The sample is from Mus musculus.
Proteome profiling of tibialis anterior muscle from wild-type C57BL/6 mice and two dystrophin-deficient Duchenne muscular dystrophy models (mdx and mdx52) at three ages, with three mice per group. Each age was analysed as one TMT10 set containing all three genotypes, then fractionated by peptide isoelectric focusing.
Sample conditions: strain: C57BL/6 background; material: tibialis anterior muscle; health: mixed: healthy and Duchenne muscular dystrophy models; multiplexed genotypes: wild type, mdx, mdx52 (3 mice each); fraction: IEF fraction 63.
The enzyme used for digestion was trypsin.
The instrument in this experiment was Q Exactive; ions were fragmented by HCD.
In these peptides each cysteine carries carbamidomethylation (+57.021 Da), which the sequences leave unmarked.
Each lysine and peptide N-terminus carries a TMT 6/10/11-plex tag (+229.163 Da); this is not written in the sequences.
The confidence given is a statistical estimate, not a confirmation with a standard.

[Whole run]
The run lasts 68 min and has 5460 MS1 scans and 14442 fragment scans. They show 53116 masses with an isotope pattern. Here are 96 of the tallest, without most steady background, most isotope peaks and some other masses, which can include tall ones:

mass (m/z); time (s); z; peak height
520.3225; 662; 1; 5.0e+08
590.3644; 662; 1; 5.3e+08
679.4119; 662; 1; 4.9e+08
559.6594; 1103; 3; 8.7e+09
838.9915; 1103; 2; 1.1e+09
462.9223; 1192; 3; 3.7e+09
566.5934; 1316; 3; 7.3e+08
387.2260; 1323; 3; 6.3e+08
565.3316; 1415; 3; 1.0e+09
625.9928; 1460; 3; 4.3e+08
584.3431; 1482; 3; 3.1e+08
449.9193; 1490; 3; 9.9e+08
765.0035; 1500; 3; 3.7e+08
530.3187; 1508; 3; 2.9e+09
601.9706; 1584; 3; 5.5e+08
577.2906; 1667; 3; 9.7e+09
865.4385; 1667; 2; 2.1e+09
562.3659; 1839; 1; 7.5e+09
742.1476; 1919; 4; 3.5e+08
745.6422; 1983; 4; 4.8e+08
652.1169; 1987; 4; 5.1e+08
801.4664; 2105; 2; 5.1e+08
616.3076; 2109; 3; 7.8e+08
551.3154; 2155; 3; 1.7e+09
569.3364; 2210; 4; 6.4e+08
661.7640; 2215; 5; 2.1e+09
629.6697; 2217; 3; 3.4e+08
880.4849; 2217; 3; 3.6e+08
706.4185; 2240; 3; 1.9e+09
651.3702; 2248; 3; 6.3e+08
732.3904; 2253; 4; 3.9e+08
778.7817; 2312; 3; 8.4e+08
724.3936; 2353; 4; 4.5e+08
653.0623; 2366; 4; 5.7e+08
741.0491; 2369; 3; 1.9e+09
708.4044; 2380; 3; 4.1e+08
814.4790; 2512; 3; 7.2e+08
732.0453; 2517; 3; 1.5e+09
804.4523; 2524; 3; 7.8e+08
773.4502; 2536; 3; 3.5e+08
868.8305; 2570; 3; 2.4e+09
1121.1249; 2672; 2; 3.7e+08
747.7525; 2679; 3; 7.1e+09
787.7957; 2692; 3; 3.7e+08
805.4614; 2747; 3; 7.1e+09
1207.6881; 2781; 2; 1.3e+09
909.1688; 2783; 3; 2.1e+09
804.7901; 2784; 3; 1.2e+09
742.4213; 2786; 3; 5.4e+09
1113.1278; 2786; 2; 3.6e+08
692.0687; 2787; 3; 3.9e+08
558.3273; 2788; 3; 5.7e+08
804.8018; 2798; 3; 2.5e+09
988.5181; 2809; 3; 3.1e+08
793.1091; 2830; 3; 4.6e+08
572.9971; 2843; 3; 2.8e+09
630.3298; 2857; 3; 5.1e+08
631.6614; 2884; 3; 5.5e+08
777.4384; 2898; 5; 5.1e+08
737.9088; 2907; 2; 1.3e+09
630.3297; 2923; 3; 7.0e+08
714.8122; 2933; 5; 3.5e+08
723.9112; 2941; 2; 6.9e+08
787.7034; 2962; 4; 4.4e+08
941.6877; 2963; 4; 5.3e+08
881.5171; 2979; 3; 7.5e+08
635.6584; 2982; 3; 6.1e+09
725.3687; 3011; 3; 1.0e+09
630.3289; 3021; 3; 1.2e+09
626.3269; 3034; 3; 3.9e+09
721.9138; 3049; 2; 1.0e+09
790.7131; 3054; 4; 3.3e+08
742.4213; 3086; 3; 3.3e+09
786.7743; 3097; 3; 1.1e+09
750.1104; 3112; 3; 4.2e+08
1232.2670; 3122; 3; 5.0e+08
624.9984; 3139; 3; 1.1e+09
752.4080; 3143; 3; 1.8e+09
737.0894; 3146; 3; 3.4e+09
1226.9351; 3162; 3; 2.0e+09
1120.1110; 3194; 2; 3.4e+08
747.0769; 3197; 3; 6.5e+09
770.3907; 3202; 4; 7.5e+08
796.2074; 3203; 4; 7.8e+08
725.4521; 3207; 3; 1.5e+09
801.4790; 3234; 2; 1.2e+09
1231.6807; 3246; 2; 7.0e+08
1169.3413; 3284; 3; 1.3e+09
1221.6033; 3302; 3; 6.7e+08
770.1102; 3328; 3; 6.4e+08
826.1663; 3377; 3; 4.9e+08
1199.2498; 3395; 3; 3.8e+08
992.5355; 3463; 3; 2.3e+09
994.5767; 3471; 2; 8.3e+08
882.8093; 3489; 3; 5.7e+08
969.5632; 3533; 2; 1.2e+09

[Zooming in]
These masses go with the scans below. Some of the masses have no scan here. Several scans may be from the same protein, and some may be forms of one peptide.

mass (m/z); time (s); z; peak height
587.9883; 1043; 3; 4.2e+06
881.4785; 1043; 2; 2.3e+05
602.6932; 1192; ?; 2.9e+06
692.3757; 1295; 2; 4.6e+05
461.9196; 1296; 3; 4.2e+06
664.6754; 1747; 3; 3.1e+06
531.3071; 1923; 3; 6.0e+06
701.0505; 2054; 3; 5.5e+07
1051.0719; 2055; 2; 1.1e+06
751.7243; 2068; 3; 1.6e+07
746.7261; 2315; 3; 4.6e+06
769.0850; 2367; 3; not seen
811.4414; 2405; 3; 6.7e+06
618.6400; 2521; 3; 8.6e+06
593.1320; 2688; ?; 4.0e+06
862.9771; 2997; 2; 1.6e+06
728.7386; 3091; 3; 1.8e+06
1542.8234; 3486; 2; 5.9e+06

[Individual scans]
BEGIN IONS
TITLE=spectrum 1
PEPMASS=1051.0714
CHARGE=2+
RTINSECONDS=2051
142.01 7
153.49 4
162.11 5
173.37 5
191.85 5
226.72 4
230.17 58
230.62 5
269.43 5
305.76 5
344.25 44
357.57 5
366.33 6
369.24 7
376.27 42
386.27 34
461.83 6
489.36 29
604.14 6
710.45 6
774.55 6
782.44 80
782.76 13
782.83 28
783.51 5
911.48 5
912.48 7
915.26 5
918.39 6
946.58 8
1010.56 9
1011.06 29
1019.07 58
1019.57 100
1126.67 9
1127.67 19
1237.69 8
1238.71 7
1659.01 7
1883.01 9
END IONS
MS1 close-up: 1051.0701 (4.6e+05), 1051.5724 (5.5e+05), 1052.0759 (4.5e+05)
Likeliest peptide: RPSPDEPM[Oxidation]TNLELK
Estimated probability: 0.90
Other candidates: nothing close
Protein: Cysteine and histidine-rich domain-containing protein 1 (Chordc1, Q9D1P4)
Labelled peaks: 230.17 is intact tag, 376.27 is y1, 386.27 is b1, 489.36 is y2, 782.44 is b5, 911.48 is b6, 946.58 is y6, 1019.07 is precursor-CH4SO^2+, 1019.57 is precursor-CH4SO^2+ isotope, 1126.67 is y8-CH4SO

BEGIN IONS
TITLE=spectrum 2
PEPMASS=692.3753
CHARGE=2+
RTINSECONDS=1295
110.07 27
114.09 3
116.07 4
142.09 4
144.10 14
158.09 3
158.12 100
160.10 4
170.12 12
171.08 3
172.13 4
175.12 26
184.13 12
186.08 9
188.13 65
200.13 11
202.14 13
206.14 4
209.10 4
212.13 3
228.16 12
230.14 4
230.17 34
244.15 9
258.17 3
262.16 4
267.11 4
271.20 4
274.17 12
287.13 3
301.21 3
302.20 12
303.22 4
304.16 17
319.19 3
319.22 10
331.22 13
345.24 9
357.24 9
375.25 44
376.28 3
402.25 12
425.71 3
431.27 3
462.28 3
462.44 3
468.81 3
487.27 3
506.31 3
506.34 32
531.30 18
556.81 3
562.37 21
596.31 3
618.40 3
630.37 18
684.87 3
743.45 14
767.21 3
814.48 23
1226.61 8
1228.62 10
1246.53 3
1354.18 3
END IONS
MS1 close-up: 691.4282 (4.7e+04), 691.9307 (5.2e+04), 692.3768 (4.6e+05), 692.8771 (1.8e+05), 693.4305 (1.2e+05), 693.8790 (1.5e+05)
Likeliest peptide: TAEVLAHEER
Estimated probability: 0.99
Other candidates: nothing close
Protein: Tuftelin-interacting protein 11 (Tfip11, Q9ERA6)
Labelled peaks: 110.07 is imm(H), 158.09 is y1-NH3, 175.12 is y1, 230.17 is intact tag, 287.13 is y2-NH3, 303.22 is a1, 304.16 is y2, 331.22 is b1, 402.25 is b2, 531.30 is b3, 596.31 is b9-H2O^2+, 630.37 is b4, 743.45 is b5, 814.48 is b6

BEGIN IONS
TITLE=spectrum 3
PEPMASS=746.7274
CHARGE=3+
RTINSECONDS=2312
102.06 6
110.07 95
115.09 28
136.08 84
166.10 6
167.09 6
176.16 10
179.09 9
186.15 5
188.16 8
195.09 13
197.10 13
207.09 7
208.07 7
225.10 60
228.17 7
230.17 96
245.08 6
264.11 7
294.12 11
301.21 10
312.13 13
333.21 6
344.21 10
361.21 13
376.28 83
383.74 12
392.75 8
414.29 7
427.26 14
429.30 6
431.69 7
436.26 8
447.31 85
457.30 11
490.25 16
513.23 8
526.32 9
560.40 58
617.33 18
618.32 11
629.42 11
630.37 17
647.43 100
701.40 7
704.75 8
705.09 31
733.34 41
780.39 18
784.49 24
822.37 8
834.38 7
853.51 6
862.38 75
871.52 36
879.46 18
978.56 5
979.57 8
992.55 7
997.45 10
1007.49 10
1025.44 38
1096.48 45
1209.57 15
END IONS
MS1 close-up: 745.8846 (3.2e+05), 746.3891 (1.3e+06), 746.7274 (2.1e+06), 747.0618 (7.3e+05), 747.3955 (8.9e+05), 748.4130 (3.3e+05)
Likeliest peptide: MEQDEYALRSHSLAK via the M+2 peak
Estimated probability: 0.90
Other candidates: nothing close
Protein: Trifunctional enzyme subunit beta, mitochondrial (Hadhb, Q99JY0)
Labelled peaks: 102.06 is imm(E), 110.07 is imm(H), 136.08 is imm(Y), 197.10 is internal SH-CO, 207.09 is internal SH-H2O, 225.10 is internal SH, 230.17 is intact tag, 245.08 is internal DE, 294.12 is internal SHS-H2O, 312.13 is internal SHS, 333.21 is a1, 361.21 is b1, 376.28 is y1, 383.74 is y5-H2O^2+, 392.75 is y5^2+, 427.26 is y6-H2O^2+, 429.30 is y2-H2O, 436.26 is y6^2+, 447.31 is y2, 490.25 is b2, 560.40 is y3, 618.32 is b3, 629.42 is y4-H2O, 647.43 is y4, 733.34 is b4, 784.49 is y5, 834.38 is a5, 853.51 is y6-H2O, 862.38 is b5, 871.52 is y6, 997.45 is a6, 1025.44 is b6, 1096.48 is b7, 1209.57 is b8

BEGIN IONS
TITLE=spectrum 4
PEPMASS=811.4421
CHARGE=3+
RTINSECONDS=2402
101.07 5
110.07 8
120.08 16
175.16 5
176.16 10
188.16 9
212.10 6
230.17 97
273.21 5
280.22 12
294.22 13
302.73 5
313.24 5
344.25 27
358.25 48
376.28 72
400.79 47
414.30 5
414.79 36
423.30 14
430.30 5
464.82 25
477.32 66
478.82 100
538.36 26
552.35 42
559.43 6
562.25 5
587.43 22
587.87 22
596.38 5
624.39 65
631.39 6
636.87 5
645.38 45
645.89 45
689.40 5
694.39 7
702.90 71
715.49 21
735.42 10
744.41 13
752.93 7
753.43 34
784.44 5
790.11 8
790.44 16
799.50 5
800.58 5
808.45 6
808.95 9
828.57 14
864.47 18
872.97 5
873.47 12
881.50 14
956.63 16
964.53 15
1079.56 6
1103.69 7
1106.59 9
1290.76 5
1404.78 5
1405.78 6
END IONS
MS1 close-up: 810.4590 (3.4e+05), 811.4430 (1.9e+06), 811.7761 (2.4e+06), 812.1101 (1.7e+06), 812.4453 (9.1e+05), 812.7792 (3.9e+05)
Likeliest peptide: KQIQFADDM[Oxidation]QEFTK
Estimated probability: 0.99
Other candidates: nothing close
Protein: S-adenosylhomocysteine hydrolase-like protein 1 (Ahcyl1, Q80SW1)
Labelled peaks: 101.07 is imm(Q), 120.08 is imm(F), 230.17 is intact tag, 294.22 is b1^2+, 358.25 is b2^2+, 376.28 is y1, 414.79 is b3^2+, 477.32 is y2, 478.82 is b4^2+, 552.35 is b5^2+, 559.43 is a1, 587.43 is b1, 587.87 is b6^2+, 624.39 is y3, 636.87 is b7-NH3^2+, 645.38 is b7^2+, 645.89 is b7^2+ isotope, 702.90 is b8^2+, 715.49 is b2, 735.42 is y4-H2O, 753.43 is y4, 790.11 is precursor-CH4SO^3+, 790.44 is precursor-CH4SO^3+ isotope, 800.58 is a3, 828.57 is b3, 864.47 is y5-NH3, 881.50 is y5, 956.63 is b4, 964.53 is y6-CH4SO, 1079.56 is y7-CH4SO, 1103.69 is b5, 1404.78 is b8, 1405.78 is b8 isotope

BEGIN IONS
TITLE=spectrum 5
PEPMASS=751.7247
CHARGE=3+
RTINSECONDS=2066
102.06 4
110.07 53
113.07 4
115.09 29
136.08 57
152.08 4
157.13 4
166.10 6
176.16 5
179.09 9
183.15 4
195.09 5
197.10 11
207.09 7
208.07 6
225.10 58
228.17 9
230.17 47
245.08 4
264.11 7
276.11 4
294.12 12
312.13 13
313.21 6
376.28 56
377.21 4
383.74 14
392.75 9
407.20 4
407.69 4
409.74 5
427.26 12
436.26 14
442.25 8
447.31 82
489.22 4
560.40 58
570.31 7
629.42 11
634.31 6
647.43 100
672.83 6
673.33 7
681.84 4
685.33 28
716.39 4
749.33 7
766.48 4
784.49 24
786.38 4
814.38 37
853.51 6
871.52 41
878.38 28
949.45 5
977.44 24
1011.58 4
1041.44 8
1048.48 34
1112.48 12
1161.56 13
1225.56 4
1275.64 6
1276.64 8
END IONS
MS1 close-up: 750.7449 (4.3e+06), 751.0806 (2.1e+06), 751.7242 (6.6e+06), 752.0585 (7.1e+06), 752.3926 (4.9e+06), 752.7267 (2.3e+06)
Likeliest peptide: M[Oxidation]EQDEYALRSHSLAK via the M+1 peak
Estimated probability: 0.90
Other candidates: nothing close
Protein: Trifunctional enzyme subunit beta, mitochondrial (Hadhb, Q99JY0)
Labelled peaks: 102.06 is imm(E), 110.07 is imm(H), 136.08 is imm(Y), 197.10 is internal SH-CO, 207.09 is internal SH-H2O, 225.10 is internal SH, 230.17 is intact tag, 245.08 is internal DE, 294.12 is internal SHS-H2O, 312.13 is internal SHS, 376.28 is y1, 377.21 is b1, 383.74 is y5-H2O^2+, 392.75 is y5^2+, 427.26 is y6-H2O^2+, 436.26 is y6^2+, 442.25 is b2-CH4SO, 447.31 is y2, 560.40 is y3, 570.31 is b3-CH4SO, 629.42 is y4-H2O, 634.31 is b3, 647.43 is y4, 685.33 is b4-CH4SO, 749.33 is b4, 766.48 is y5-H2O, 784.49 is y5, 814.38 is b5-CH4SO, 853.51 is y6-H2O, 871.52 is y6, 878.38 is b5, 977.44 is b6-CH4SO, 1041.44 is b6, 1048.48 is b7-CH4SO, 1112.48 is b7, 1161.56 is b8-CH4SO, 1225.56 is b8

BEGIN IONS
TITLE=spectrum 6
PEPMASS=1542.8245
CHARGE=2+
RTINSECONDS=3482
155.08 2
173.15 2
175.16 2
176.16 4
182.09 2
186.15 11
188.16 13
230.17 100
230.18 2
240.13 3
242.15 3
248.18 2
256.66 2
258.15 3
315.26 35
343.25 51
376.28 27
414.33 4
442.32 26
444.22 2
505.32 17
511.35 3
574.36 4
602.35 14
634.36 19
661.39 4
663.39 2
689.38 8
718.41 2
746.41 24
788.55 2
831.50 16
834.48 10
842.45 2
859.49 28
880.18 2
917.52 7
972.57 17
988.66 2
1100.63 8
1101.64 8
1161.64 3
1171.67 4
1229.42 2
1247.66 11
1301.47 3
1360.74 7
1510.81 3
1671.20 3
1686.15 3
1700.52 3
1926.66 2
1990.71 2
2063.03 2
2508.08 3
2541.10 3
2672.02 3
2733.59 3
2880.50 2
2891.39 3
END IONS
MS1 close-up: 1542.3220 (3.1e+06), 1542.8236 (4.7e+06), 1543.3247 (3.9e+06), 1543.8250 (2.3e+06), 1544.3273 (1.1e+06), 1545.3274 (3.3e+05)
Likeliest peptide: IVCSGLLQASSSNLISGSVM[Oxidation]SIEEK via the M+1 peak
Estimated probability: 0.99
Other candidates: nothing close
Protein: Prenylcysteine oxidase 1 (Pcyox1, Q9CQF9)
Labelled peaks: 230.17 is intact tag, 240.13 is internal SGL-H2O, 242.15 is internal LQ, 258.15 is internal SGL, 315.26 is a1, 343.25 is b1, 376.28 is y1, 414.33 is a2, 442.32 is b2, 505.32 is y2, 574.36 is a3, 602.35 is b3, 634.36 is y3, 661.39 is a4, 689.38 is b4, 718.41 is a5, 746.41 is b5, 831.50 is a6, 834.48 is y5, 859.49 is b6, 917.52 is y6-CH4SO, 972.57 is b7, 1100.63 is b8, 1101.64 is b8 isotope, 1171.67 is b9, 1247.66 is y10-CH4SO, 1360.74 is y11-CH4SO

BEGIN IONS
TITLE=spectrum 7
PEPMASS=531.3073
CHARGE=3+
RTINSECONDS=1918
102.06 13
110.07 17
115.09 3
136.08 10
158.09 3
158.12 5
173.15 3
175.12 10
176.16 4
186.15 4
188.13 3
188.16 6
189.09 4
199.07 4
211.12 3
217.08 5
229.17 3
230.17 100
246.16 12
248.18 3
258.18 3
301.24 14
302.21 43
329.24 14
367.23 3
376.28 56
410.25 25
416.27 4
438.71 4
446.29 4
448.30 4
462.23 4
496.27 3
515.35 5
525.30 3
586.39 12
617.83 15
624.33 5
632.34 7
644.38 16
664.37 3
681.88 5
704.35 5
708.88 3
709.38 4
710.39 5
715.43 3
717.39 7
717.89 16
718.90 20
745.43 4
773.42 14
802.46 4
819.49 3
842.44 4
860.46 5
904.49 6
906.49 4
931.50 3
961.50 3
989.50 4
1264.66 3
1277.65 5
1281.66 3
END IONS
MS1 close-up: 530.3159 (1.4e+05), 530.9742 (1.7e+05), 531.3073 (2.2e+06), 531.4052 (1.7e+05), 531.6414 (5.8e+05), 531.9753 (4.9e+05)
Likeliest peptide: VSDLESEARK
Estimated probability: 0.99
Other candidates: nothing close
Protein: Laminin subunit gamma-1 (Lamc1, P02468)
Labelled peaks: 102.06 is imm(E), 189.09 is internal ES-CO, 199.07 is internal ES-H2O, 217.08 is internal ES, 230.17 is intact tag, 258.18 is y2-NH3^2+, 301.24 is a1, 302.21 is y3^2+, 329.24 is b1, 376.28 is y1, 410.25 is y5^2+, 416.27 is b2, 515.35 is y2-NH3, 525.30 is precursor-H2O^3+, 586.39 is y3-NH3, 632.34 is y9^2+, 644.38 is b4, 715.43 is y4-NH3, 745.43 is a5, 773.42 is b5, 802.46 is y5-NH3, 819.49 is y5, 842.44 is b6-H2O, 860.46 is b6, 931.50 is y6-NH3, 961.50 is a7, 989.50 is b7

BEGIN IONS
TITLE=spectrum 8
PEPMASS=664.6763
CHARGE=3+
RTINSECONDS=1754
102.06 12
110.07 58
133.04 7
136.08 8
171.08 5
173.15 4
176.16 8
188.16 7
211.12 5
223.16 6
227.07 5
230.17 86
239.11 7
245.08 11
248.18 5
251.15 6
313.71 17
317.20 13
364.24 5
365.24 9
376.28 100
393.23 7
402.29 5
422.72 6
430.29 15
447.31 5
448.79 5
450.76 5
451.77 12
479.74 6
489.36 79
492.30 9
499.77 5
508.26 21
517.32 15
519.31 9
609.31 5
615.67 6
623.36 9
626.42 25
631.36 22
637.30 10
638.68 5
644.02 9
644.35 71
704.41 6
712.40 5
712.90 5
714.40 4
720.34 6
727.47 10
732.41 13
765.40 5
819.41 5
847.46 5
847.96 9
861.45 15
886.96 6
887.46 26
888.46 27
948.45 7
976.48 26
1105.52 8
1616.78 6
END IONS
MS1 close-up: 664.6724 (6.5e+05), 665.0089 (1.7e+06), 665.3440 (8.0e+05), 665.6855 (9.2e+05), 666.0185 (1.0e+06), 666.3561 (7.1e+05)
Likeliest peptide: SLSNTEDECTHLK
Estimated probability: 0.99
Other candidates: nothing close
Protein: Sarcolemmal membrane-associated protein (Slmap, Q3URD3)
Labelled peaks: 102.06 is imm(E), 110.07 is imm(H), 133.04 is imm(C(cam)), 211.12 is internal TH-CO, 223.16 is internal HL-CO, 227.07 is internal ED-H2O, 230.17 is intact tag, 239.11 is internal TH, 245.08 is internal ED, 251.15 is internal HL, 313.71 is y3^2+, 317.20 is b1, 364.24 is y4^2+, 376.28 is y1, 402.29 is a2, 430.29 is b2, 489.36 is y2, 499.77 is y6-H2O^2+, 517.32 is b3, 626.42 is y3, 631.36 is b4, 704.41 is a5, 714.40 is b5-H2O, 727.47 is y4, 732.41 is b5, 861.45 is b6, 976.48 is b7, 1105.52 is b8

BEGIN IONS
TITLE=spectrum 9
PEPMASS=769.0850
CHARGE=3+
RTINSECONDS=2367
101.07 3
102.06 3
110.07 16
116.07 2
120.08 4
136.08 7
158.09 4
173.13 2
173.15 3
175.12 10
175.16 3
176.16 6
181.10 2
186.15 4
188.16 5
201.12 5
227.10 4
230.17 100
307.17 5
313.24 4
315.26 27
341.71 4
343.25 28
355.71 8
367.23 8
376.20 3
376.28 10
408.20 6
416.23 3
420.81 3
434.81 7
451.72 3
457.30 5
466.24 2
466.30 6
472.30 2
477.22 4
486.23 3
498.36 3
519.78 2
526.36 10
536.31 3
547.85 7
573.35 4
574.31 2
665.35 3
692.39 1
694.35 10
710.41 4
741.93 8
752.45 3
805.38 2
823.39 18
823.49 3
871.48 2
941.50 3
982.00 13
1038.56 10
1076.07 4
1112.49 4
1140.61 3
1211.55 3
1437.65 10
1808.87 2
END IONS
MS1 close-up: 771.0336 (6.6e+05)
Likeliest peptide: unknown

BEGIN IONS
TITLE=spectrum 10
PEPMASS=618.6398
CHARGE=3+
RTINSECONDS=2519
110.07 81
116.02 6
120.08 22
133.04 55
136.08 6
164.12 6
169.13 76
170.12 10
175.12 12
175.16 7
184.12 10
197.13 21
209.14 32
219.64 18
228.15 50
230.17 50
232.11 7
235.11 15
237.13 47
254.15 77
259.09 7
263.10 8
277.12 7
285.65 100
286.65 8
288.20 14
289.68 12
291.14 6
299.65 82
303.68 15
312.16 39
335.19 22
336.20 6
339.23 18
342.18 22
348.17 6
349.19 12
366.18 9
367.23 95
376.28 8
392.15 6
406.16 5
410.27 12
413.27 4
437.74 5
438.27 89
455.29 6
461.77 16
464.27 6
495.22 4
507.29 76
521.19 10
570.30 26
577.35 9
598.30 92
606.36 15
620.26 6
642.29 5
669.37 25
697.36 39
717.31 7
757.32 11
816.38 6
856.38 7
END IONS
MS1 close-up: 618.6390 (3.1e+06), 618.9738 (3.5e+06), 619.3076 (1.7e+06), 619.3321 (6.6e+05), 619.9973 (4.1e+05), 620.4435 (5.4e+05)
Likeliest peptide: not identified

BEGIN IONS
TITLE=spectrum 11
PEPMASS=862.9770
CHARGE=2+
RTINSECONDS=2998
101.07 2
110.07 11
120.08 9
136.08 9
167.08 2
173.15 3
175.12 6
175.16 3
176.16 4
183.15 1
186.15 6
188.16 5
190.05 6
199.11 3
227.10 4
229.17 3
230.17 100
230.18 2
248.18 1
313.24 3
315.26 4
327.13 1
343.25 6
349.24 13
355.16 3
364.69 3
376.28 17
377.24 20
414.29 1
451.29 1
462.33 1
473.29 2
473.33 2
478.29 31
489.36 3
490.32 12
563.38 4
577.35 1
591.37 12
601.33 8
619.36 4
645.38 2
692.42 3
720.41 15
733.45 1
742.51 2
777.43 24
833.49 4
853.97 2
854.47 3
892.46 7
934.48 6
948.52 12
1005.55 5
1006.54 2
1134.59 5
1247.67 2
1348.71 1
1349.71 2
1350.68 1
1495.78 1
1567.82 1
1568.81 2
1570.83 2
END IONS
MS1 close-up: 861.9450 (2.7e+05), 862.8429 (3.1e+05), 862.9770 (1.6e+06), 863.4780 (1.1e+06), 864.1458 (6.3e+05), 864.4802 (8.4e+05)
Likeliest peptide: no reliable match

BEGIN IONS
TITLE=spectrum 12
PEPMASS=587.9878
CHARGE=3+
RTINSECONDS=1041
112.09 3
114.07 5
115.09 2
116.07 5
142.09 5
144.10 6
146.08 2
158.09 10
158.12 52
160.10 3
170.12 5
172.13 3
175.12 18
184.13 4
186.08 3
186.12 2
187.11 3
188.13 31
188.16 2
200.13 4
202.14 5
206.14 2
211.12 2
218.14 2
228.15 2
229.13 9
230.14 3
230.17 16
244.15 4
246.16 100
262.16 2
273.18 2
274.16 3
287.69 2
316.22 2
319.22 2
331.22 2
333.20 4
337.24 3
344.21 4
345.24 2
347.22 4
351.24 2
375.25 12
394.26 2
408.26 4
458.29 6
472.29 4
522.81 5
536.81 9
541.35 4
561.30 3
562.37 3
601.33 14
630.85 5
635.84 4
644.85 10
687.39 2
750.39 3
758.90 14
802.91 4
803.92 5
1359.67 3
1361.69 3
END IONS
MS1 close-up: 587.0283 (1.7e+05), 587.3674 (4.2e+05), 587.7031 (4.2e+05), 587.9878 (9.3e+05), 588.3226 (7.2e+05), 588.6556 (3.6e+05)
Likeliest peptide: NKNQEESIDAR
Estimated probability: 0.99
Other candidates: nothing close
Protein: Protein flightless-1 homolog (Flii, Q9JJ28)
Labelled peaks: 112.09 is imm(R-NH3), 158.09 is y1-NH3, 175.12 is y1, 228.15 is y2-H2O, 229.13 is y2-NH3, 230.17 is intact tag, 246.16 is y2, 316.22 is a1, 344.21 is b1, 351.24 is b2^2+, 408.26 is b3^2+, 472.29 is b4^2+, 536.81 is b5^2+, 561.30 is y5, 601.33 is b6^2+, 635.84 is b7-H2O^2+, 644.85 is b7^2+, 750.39 is b9-NH3^2+, 758.90 is b9^2+

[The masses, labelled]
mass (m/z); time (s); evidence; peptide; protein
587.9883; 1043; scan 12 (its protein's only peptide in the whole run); NKNQEESIDAR; Flii (rests on one peptide)
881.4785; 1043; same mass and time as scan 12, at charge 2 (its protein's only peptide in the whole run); NKNQEESIDAR; Flii (rests on one peptide)
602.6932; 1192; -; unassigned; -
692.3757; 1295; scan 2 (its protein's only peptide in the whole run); TAEVLAHEER; Tfip11 (rests on one peptide)
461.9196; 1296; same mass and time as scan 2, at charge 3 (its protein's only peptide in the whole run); TAEVLAHEER; Tfip11 (rests on one peptide)
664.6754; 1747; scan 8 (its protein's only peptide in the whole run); SLSNTEDECTHLK; Slmap (rests on one peptide)
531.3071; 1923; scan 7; VSDLESEARK; Lamc1
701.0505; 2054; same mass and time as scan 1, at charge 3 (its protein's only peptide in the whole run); RPSPDEPM[Oxidation]TNLELK; Chordc1 (rests on one peptide)
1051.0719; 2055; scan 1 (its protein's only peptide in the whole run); RPSPDEPM[Oxidation]TNLELK; Chordc1 (rests on one peptide)
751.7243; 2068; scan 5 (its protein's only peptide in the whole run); M[Oxidation]EQDEYALRSHSLAK via the M+1 peak; Hadhb (rests on one peptide)
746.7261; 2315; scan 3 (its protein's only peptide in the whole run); MEQDEYALRSHSLAK via the M+2 peak; Hadhb (rests on one peptide)
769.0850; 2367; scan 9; unassigned; -
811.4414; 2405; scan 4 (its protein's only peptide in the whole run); KQIQFADDM[Oxidation]QEFTK; Ahcyl1 (rests on one peptide)
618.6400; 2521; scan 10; unassigned; -
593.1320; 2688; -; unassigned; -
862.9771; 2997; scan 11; unassigned; -
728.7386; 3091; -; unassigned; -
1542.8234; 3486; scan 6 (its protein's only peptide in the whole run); IVCSGLLQASSSNLISGSVM[Oxidation]SIEEK via the M+1 peak; Pcyox1 (rests on one peptide)